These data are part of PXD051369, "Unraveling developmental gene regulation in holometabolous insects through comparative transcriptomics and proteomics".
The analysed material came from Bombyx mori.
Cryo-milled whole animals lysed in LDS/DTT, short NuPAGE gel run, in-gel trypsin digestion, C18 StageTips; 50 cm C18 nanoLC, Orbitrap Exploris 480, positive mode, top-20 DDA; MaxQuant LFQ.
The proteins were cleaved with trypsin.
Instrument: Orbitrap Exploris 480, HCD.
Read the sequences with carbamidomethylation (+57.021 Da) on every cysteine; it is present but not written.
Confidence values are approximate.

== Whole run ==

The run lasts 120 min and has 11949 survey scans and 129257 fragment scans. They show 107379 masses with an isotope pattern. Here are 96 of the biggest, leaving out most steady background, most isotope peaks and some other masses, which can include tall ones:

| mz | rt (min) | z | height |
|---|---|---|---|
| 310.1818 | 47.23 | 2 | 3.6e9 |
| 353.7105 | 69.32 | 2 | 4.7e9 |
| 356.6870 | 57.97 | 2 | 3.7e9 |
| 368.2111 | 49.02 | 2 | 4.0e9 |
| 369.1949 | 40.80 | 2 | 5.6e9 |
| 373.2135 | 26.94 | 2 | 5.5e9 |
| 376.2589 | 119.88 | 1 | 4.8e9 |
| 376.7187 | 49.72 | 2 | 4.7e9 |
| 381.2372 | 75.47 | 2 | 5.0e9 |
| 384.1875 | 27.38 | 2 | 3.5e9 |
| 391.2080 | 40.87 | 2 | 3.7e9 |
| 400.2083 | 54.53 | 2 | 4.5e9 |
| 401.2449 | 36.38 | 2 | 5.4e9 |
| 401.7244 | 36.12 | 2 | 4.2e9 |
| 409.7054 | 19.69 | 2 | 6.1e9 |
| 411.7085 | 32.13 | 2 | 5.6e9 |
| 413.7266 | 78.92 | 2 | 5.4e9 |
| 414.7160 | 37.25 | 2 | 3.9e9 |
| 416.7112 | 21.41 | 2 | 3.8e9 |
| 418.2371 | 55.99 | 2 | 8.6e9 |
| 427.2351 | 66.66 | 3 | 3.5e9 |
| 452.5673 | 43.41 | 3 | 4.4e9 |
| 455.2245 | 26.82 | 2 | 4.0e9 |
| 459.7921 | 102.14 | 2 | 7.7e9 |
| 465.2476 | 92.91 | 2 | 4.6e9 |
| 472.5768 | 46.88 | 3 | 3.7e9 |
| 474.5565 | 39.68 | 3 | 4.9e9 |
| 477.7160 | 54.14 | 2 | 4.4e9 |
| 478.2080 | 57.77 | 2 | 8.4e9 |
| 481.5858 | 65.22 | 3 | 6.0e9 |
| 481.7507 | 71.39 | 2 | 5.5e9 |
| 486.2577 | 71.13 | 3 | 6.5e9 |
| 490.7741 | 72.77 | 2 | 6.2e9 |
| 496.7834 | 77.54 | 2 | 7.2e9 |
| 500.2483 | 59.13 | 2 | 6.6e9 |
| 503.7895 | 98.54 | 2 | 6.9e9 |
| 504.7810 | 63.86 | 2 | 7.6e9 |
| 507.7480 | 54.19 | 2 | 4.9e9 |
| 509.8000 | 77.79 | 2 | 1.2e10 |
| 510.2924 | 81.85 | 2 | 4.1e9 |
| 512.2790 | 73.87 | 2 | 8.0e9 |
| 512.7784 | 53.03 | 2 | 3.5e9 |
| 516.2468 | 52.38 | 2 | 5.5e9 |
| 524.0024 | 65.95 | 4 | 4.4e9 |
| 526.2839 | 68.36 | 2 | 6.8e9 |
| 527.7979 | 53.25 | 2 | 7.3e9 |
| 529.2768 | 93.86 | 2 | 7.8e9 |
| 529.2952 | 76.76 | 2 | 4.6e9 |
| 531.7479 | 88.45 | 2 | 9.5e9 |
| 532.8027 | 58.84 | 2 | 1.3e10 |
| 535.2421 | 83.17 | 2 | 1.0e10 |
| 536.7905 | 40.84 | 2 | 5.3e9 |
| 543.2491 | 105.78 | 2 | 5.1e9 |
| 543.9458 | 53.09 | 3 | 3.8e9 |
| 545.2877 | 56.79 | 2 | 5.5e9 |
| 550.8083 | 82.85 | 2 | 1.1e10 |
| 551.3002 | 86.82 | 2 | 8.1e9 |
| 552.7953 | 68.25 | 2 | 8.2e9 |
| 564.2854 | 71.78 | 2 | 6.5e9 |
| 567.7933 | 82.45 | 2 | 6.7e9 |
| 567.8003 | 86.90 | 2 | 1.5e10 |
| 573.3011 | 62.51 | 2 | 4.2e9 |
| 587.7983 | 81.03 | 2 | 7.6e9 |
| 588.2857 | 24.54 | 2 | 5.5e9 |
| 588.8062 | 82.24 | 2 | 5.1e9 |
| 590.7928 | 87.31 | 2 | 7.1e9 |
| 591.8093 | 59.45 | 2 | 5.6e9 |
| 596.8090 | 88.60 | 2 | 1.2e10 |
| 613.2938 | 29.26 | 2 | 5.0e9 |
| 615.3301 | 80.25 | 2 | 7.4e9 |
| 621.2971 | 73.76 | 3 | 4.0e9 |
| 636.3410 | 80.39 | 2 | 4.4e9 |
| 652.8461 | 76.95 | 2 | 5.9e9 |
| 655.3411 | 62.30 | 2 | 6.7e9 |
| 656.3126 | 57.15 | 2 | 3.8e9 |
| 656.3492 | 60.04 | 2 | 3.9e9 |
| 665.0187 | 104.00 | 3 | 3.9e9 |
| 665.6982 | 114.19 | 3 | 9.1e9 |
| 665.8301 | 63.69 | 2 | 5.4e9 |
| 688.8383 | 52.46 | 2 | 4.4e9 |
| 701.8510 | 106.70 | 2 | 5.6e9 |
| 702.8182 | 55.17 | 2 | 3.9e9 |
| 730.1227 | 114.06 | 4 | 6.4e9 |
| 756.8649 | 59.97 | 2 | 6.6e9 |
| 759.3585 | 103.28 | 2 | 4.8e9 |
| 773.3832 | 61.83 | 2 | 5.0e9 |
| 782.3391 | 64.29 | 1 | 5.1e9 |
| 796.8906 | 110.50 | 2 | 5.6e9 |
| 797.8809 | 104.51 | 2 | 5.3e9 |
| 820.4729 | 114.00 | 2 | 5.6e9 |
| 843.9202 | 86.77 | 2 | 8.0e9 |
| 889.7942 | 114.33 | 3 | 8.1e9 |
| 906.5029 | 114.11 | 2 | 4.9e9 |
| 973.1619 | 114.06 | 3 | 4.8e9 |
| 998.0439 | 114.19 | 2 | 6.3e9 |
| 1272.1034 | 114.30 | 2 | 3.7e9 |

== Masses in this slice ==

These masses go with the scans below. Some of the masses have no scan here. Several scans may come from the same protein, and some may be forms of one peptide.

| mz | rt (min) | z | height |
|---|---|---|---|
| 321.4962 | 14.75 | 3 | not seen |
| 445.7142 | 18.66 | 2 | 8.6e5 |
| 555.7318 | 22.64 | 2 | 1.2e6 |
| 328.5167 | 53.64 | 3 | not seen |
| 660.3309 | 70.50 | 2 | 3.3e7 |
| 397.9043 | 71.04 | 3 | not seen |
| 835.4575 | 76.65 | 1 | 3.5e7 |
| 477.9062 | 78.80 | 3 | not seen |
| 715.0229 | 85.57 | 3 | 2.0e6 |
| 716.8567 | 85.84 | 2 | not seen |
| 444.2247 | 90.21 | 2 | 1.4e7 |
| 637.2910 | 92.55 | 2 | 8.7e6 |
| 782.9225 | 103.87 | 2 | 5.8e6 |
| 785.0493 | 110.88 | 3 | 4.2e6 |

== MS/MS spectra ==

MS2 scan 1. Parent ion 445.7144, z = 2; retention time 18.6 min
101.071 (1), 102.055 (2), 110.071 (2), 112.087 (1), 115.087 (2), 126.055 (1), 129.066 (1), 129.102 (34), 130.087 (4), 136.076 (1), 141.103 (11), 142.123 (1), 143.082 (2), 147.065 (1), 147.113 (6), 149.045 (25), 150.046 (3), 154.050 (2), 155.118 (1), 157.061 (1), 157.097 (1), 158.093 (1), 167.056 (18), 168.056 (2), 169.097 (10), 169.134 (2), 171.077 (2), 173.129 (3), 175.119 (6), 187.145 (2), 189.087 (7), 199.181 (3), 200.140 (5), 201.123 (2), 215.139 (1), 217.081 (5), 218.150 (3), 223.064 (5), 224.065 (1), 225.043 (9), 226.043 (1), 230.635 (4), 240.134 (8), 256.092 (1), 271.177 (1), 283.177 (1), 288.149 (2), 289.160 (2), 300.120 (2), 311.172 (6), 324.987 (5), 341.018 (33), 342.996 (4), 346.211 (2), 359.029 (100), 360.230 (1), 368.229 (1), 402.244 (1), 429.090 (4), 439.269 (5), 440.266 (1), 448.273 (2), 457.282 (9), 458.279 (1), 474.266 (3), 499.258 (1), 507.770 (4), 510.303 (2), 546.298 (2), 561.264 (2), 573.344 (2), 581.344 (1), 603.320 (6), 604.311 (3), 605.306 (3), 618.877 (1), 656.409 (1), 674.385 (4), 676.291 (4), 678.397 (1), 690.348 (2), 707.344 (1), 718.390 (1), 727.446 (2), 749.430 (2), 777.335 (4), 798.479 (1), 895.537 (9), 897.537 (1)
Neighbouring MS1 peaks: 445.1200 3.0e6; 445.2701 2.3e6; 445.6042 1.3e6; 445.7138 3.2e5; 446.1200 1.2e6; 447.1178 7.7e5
Labelled peaks:
y1 175.119
y4 561.264
y5 676.291
y6 777.335
b2 215.139
y1-NH3 158.093
a2 187.145
imm. Q 101.071
imm. E 102.055
imm. R-NH3 112.087
Proposed sequence: LTDEEQR
How sure: 0.90

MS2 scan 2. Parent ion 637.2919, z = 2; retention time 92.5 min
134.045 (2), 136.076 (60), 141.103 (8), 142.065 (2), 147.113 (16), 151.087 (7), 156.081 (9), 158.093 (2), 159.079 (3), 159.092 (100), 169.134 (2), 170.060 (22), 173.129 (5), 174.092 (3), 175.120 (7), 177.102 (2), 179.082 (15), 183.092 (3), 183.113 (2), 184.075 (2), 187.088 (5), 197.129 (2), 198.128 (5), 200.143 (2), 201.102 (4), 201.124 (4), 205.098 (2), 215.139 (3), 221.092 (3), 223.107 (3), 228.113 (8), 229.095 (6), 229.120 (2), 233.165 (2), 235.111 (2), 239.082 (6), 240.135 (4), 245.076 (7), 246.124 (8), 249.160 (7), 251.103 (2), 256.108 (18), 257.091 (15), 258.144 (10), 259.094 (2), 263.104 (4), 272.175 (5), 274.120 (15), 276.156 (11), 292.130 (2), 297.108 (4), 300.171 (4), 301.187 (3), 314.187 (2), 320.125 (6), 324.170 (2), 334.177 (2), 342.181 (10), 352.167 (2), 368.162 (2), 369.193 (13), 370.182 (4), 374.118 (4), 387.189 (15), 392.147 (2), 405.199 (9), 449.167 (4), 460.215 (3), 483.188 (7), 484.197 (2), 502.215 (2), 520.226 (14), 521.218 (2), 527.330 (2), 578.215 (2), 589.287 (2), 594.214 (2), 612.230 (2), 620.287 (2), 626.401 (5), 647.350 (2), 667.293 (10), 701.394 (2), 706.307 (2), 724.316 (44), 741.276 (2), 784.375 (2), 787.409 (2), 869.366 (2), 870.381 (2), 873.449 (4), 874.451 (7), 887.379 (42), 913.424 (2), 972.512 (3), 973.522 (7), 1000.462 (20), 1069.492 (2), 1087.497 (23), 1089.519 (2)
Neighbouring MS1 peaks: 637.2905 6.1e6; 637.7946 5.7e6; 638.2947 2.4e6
Labelled peaks:
y1 147.113
y2 276.156
y3 405.199
y4 520.226
y5 667.293
y6 724.316
y7 887.379
y8 1000.462
y9 1087.497
b2 274.120
y2-H2O 258.144
y3-H2O 387.189
y4-H2O 502.215
y6-H2O 706.307
y9-H2O 1069.492
b2-H2O 256.108
b3-H2O 369.193
a2 246.124
SL-CO internal 173.129
GF-CO internal 177.102
SL-H2O internal 183.113
SL internal 201.124
GF internal 205.098
YG internal 221.092
DE internal 245.076
EE internal 259.094
FD internal 263.104
GFD internal 320.125
LYG internal 334.177
YGF internal 368.162
DEE internal 374.118
FDE internal 392.147
GFDE internal 449.167
YGFD internal 483.188
imm. Y 136.076
imm. W 159.092
Proposed sequence: WSLYGFDEEK
How sure: 0.99

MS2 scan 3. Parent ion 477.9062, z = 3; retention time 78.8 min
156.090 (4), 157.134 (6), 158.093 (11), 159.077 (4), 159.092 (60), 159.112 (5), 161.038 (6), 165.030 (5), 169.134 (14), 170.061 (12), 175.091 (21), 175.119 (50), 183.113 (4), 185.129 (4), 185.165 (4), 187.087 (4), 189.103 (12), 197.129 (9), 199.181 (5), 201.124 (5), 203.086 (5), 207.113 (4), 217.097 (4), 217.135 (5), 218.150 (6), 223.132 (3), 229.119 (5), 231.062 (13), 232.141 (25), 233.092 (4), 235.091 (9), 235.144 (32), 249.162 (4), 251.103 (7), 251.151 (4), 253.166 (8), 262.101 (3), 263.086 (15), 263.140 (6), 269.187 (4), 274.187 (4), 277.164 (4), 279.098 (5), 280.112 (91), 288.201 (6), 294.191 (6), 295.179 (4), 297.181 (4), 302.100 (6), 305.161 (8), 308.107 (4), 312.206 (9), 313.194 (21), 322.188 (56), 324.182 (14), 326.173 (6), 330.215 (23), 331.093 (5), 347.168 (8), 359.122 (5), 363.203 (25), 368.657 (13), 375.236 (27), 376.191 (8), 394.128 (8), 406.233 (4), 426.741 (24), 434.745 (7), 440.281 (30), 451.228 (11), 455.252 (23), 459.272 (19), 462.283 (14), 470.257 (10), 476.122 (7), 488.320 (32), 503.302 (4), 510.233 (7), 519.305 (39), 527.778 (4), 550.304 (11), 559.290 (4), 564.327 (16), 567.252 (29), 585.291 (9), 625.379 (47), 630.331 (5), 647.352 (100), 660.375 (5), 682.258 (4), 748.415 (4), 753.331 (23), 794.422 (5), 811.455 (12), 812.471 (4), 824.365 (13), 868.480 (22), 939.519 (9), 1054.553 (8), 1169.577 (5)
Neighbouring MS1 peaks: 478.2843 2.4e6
Labelled peaks:
y1 175.119
y2 288.201
y3 375.236
y4 488.320
y5 625.379
y5++ 313.194
y6 811.455
y6++ 406.233
y7 868.480
y7++ 434.745
y8 939.519
y8++ 470.257
y9 1054.553
y9++ 527.778
y10 1169.577
y10++ 585.291
b2 263.140
y1-NH3 158.093
a2 235.144
DDA internal 302.100
DDAG internal 359.122
YDD internal 394.128
imm. W 159.092
Proposed sequence: VYDDAGWHISIR
How sure: 0.99

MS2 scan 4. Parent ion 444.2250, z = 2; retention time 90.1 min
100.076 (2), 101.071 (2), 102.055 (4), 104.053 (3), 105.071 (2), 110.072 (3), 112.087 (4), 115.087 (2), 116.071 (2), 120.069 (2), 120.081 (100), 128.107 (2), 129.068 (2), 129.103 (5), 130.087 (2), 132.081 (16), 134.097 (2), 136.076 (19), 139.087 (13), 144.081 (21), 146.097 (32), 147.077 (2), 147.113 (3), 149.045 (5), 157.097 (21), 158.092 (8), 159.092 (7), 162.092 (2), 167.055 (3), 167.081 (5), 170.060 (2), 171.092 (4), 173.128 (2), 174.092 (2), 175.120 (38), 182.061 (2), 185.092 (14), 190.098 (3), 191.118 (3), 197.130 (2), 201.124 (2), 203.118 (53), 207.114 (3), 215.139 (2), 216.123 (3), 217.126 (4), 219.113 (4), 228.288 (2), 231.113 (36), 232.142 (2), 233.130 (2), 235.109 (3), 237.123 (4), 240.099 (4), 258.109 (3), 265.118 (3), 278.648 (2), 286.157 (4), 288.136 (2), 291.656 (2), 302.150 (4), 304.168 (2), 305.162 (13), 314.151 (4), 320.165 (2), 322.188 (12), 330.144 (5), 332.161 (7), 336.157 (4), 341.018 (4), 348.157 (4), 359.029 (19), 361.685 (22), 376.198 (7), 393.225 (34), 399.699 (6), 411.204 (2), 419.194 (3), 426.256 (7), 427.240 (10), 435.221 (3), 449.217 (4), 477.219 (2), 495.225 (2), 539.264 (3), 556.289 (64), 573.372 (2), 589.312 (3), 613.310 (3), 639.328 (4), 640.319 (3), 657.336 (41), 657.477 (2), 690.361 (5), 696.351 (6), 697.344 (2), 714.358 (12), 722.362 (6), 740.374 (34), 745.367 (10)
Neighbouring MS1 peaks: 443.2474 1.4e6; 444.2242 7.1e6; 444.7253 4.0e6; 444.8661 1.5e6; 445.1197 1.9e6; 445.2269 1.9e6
Labelled peaks: nothing assigned
Proposed sequence: no peptide assigned

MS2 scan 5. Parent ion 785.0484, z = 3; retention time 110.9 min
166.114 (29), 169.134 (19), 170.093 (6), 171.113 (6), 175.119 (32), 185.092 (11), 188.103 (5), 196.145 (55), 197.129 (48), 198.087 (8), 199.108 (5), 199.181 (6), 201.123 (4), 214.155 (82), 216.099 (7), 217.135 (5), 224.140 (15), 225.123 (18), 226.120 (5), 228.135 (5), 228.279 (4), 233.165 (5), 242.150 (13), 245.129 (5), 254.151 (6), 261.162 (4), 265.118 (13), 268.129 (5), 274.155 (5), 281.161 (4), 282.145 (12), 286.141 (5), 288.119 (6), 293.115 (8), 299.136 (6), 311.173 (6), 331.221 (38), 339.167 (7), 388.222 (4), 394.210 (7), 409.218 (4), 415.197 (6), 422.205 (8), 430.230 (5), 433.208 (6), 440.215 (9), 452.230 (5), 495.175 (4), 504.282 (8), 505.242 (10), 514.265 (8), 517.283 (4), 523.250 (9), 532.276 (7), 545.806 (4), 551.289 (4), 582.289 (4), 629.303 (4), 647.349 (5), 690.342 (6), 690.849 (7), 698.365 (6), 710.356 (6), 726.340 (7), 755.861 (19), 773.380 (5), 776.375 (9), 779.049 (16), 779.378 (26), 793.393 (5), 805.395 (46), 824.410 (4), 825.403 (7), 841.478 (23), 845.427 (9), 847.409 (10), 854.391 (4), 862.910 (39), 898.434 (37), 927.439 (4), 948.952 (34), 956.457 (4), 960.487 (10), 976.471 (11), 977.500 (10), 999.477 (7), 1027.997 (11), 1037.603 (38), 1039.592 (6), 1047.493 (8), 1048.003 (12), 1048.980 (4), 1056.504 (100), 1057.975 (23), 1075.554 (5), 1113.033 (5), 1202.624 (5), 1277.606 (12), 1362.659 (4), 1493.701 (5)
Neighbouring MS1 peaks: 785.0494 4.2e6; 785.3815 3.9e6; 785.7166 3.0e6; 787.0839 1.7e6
Labelled peaks:
y1 175.119
y2 331.221
y2++ 166.114
y4 517.283
y6 793.393
y9++ 545.806
y11++ 690.342
y12++ 755.861
y13++ 805.395
y14++ 862.910
y15++ 898.434
y16++ 948.952
y17++ 999.477
y18++ 1027.997
y19++ 1056.504
y20++ 1113.033
b2 242.150
y5-NH3 629.303
y6-NH3 776.375
y7-NH3 847.409
y8-NH3 960.487
y10-NH3 1202.624
y11-NH3 1362.659
y12-NH3 1493.701
y14-NH3++ 854.391
y19-H2O++ 1047.493
b2-H2O 224.140
b2-NH3 225.123
b3-H2O 281.161
b3-NH3 282.145
b4-NH3 339.167
b5-NH3 440.215
b8-H2O 726.340
b10-H2O 956.457
a2 214.155
parent-H2O+++ 779.049
parent-NH3+++ 779.378
IG internal 171.113
GGT-H2O internal 198.087
GGT internal 216.099
IGG internal 228.135
ADV internal 286.141
TAD internal 288.119
y11++ isotope 690.849
y19-H2O++ isotope 1048.003
Proposed sequence: QIGGTTADVMCEILAFEADRR
How sure: 0.99

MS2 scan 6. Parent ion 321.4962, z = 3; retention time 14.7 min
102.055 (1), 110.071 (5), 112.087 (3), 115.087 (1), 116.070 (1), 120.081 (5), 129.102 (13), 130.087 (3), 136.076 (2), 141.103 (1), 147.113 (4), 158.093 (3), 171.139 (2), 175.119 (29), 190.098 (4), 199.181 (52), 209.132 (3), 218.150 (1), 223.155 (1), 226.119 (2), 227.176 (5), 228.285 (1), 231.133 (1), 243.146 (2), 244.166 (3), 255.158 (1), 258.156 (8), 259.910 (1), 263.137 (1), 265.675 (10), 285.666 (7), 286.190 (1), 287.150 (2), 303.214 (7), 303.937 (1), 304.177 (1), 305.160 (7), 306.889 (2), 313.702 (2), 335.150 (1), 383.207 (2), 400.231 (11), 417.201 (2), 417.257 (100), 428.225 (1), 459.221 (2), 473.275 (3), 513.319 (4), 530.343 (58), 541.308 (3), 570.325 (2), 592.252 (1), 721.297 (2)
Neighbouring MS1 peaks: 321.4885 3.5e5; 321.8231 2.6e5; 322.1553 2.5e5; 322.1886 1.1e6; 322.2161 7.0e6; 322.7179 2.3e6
Labelled peaks:
y1 175.119
y2 335.150
y4 592.252
y5 721.297
y1-NH3 158.093
imm. E 102.055
imm. R-NH3 112.087
Proposed sequence: LKEQECR
How sure: 0.55

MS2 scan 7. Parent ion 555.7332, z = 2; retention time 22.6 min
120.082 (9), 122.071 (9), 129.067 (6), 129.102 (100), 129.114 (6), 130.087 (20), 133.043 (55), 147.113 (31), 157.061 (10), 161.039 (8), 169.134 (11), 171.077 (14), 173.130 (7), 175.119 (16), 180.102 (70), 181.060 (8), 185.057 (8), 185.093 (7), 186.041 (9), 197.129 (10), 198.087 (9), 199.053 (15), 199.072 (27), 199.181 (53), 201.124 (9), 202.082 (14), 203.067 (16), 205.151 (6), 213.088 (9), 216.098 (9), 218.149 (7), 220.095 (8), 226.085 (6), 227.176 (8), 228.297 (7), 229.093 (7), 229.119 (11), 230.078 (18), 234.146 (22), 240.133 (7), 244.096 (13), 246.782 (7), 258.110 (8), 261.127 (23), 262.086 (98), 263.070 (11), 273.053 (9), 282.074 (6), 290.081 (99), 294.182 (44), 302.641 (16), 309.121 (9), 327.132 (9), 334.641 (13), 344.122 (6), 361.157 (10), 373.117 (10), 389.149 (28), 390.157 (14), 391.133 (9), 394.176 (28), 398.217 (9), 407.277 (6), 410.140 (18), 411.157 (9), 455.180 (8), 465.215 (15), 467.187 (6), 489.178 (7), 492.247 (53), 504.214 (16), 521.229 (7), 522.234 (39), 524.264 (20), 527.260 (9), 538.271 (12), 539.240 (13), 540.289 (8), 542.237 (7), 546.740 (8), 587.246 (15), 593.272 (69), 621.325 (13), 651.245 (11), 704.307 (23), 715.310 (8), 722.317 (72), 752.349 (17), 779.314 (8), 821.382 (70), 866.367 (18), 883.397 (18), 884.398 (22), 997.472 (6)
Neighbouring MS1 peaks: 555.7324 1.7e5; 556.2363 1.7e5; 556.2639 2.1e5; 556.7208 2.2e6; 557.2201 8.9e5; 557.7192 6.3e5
Labelled peaks:
y1 147.113
y2 234.146
y3 394.176
y4 465.215
y5 522.234
y6 593.272
y7 722.317
y8 821.382
b2 290.081
b3 389.149
y1-H2O 129.102
y1-NH3 130.087
y7-H2O 704.307
a1 133.043
a2 262.086
a3 361.157
EAG internal 258.110
Proposed sequence: CEVEAGACSK
How sure: 0.99

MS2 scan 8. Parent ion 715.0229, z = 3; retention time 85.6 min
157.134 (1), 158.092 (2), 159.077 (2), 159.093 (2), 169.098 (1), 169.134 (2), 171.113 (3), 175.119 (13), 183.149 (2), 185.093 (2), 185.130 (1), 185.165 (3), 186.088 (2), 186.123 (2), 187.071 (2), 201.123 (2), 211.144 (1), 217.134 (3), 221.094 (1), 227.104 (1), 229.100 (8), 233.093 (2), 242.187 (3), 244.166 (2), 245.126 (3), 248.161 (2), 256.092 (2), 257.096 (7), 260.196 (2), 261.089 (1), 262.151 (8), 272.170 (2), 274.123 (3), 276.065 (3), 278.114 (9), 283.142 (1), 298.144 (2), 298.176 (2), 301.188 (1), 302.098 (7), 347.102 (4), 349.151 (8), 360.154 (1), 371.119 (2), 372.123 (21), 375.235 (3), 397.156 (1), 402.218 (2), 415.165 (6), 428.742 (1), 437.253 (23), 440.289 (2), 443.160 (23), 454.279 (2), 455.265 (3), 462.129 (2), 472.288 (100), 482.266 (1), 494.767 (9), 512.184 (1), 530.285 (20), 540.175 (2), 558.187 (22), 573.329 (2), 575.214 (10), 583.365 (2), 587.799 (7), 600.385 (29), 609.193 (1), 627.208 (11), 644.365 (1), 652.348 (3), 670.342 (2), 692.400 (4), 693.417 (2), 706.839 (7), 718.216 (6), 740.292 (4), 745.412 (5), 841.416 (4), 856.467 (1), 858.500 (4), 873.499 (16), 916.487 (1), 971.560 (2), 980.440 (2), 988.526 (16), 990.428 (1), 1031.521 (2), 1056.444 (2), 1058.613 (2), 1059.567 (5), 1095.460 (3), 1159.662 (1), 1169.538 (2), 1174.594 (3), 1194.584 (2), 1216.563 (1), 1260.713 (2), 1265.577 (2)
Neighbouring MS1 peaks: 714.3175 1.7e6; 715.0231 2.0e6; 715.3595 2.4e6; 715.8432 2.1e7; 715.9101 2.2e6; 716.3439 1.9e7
Labelled peaks:
y2 248.161
y4 482.266
y5++ 298.176
y6 692.400
y8 916.487
y9 1031.521
y10 1194.584
y14++ 841.416
b2 278.114
b3 349.151
b2-NH3 261.089
Proposed sequence: YNALPFDKYDSHPLSFTK
How sure: 0.90

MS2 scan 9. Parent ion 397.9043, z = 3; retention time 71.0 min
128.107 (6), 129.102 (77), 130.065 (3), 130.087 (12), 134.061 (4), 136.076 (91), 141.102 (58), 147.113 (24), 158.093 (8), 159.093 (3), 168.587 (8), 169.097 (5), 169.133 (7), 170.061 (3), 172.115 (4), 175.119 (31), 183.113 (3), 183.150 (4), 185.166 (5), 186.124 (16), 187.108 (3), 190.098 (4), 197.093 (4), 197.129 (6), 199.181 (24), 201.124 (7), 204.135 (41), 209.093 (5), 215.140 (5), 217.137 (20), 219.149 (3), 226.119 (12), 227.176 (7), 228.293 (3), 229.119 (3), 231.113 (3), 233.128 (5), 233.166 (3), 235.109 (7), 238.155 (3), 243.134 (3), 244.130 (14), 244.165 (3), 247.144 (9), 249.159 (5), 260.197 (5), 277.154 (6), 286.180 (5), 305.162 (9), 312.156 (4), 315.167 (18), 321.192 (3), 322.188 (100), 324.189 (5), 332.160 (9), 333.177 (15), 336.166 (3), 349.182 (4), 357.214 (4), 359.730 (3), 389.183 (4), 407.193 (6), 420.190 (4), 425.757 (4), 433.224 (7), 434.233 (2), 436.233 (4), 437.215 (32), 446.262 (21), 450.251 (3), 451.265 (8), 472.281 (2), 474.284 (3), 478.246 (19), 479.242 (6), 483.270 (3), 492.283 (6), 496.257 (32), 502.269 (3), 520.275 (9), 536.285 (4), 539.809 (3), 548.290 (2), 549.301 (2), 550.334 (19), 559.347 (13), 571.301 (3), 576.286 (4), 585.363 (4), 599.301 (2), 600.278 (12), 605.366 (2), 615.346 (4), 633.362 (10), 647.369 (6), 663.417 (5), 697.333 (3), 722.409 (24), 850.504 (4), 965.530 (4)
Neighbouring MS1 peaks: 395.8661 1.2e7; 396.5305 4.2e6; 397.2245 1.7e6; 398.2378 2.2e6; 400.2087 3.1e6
Labelled peaks:
y1 147.113
y2 204.135
y3 333.177
y4 446.262
y5 559.347
y6 722.409
y7 850.504
y7++ 425.757
y8 965.530
y8++ 483.270
y9++ 539.809
b2 227.176
b5 633.362
y1-H2O 129.102
y1-NH3 130.087
y2-H2O 186.124
y2-NH3 187.108
y3-H2O 315.167
b3-H2O 324.189
b5-H2O 615.346
a2 199.181
a5 605.366
LDK internal 357.214
DKY internal 407.193
LDKY internal 520.275
imm. Y 136.076
Proposed sequence: LLDKYILEGK
How sure: 0.99

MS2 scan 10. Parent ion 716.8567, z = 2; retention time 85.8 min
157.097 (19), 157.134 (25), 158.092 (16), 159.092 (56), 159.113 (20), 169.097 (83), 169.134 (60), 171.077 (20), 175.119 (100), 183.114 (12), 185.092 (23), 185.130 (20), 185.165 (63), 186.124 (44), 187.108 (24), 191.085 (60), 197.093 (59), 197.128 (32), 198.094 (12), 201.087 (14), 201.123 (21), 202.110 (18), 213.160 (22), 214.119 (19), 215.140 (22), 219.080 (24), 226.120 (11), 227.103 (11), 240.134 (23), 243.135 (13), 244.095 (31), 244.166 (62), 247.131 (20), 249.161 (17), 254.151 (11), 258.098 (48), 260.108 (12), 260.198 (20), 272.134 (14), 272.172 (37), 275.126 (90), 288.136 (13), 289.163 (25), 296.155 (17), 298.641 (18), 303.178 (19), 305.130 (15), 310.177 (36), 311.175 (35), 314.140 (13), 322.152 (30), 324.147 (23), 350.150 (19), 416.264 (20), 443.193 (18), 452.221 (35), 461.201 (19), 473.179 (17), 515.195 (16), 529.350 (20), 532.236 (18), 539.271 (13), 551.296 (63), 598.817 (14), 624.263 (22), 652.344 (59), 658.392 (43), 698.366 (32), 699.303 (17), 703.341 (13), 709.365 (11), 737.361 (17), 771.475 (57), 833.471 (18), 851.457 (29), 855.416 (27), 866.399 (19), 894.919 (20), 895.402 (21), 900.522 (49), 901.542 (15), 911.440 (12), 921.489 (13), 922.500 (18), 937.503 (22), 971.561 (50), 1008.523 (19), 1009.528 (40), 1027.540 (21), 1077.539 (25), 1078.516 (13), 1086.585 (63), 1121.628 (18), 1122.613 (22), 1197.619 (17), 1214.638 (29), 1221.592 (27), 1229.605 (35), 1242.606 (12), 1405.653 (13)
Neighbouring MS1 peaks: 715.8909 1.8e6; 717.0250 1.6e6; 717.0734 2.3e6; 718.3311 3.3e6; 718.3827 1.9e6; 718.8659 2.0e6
Labelled peaks:
y1 175.119
y2 303.178
y3 416.264
y4 529.350
y5 658.392
y6 771.475
y7 900.522
y8 971.561
y9 1086.585
y10 1214.638
b2 219.080
y1-NH3 158.092
y10-NH3 1197.619
y10-H2O++ 598.817
b5-H2O 515.195
a2 191.085
Proposed sequence: SMQDAEIELLQR
How sure: 0.99

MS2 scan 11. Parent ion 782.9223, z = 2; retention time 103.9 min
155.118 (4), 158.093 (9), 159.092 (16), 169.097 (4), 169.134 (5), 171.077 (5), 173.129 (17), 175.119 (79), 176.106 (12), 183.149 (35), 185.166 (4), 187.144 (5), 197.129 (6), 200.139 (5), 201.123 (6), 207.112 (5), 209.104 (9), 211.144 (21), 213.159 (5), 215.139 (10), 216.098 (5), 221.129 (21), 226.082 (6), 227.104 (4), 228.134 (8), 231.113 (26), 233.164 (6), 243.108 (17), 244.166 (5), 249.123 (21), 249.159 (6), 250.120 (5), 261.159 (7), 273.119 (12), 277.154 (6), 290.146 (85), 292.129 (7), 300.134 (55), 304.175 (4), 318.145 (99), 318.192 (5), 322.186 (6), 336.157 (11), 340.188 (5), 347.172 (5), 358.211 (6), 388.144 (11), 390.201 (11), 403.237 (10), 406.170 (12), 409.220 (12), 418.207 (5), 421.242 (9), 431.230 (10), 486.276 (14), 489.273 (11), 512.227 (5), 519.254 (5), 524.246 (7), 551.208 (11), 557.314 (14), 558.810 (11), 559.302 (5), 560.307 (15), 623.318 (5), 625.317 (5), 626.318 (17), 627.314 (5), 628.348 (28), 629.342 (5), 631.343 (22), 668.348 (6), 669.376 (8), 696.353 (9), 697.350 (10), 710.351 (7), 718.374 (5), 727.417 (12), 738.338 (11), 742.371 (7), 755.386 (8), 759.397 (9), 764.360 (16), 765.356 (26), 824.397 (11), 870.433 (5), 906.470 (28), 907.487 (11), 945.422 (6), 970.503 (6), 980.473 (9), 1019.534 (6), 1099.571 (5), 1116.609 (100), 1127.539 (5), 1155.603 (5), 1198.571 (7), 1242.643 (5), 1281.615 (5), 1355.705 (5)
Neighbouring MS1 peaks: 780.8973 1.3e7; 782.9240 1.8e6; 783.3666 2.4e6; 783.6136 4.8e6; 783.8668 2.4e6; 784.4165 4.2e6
Labelled peaks:
y3 390.201
y4 489.273
y5 560.307
y6 631.343
y7 759.397
y8 906.470
y9 1019.534
y10 1116.609
y10++ 558.810
b2 249.123
b3 336.157
y7-NH3 742.371
y10-NH3 1099.571
b2-H2O 231.113
b3-H2O 318.145
b4-H2O 431.230
a2 221.129
FQA internal 347.172
PIF internal 358.211
FQAA internal 418.207
PIFQ internal 486.276
PIFQA internal 557.314
PIFQAA internal 628.348
Proposed sequence: FTSIPIFQAAVNEK
How sure: 0.99

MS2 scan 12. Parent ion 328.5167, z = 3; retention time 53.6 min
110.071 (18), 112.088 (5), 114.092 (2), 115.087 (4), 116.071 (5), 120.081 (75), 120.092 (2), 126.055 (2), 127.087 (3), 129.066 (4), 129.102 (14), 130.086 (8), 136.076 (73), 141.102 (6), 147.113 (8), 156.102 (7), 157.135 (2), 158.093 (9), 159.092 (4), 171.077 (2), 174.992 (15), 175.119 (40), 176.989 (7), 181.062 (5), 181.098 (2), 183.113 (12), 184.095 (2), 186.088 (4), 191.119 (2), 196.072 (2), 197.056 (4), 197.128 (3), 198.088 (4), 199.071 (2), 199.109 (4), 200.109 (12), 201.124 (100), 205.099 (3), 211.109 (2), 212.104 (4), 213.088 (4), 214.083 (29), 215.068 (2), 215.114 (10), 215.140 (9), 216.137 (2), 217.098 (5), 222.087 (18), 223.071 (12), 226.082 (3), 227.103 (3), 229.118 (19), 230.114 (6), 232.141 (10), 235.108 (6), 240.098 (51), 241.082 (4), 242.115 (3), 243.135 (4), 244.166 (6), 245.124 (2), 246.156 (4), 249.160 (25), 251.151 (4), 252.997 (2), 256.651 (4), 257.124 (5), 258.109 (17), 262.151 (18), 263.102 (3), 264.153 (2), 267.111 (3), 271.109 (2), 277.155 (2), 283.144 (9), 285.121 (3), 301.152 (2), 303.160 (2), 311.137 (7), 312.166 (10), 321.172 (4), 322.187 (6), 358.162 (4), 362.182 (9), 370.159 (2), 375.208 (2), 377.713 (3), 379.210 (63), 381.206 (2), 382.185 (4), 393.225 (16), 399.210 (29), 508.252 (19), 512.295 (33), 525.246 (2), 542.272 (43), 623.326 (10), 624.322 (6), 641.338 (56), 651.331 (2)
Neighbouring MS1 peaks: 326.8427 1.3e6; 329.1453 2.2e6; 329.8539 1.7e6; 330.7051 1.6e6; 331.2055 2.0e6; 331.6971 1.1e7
Labelled peaks:
y1 175.119
y2 262.151
y3 399.210
y3++ 200.109
y4 512.295
y4++ 256.651
y5 641.338
y5++ 321.172
y6++ 377.713
b2 229.118
y1-NH3 158.093
y2-NH3 245.124
y3-NH3 382.185
y5-H2O 623.326
y5-H2O++ 312.166
b2-H2O 211.109
a2 201.124
DIE internal 358.162
imm. H 110.071
imm. R-NH3 112.088
Proposed sequence: LDIELHSR picked at isotope +1
How sure: 0.99

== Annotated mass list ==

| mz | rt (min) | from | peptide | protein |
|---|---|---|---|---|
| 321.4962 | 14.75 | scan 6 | LKEQECR (uncertain) | V-type proton ATPase subunit (Q1HPX1), if the peptide is right |
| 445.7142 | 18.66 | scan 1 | LTDEEQR | Peptidase M3A/M3B catalytic domain-containing protein (A0A8R1WQU7) |
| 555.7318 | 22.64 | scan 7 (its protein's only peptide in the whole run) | CEVEAGACSK | Uncharacterized protein (A0A8R2M2C5) (rests on one peptide) |
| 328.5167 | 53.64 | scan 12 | LDIELHSR picked at isotope +1 | Peptidase M3A/M3B catalytic domain-containing protein (A0A8R1WQU7) |
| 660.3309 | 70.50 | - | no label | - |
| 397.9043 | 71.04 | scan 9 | LLDKYILEGK | Peptidase M3A/M3B catalytic domain-containing protein (A0A8R1WQU7) |
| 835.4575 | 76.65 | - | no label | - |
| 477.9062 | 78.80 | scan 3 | VYDDAGWHISIR | Peptidase M3A/M3B catalytic domain-containing protein (A0A8R1WQU7) |
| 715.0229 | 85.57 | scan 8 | YNALPFDKYDSHPLSFTK | Peptidase M3A/M3B catalytic domain-containing protein (A0A8R1WQU7) |
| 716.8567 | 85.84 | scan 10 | SMQDAEIELLQR | Peptidase M3A/M3B catalytic domain-containing protein (A0A8R1WQU7) |
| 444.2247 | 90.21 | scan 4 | no label | - |
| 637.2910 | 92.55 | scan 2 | WSLYGFDEEK | Peptidase M3A/M3B catalytic domain-containing protein (A0A8R1WQU7) |
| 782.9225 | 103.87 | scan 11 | FTSIPIFQAAVNEK | Peptidase M3A/M3B catalytic domain-containing protein (A0A8R1WQU7) |
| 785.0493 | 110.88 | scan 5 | QIGGTTADVMCEILAFEADRR | V-type proton ATPase subunit (Q1HPX1) |

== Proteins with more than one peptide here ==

- Scans 1, 2, 3, 8, 9, 10, 11 and 12: 8 peptides of Peptidase M3A/M3B catalytic domain-containing protein (A0A8R1WQU7). These scans cover residues 142-155, 161-177, 343-354, 379-388, 459-470, 597-604 and 619-636 of its 724 residues.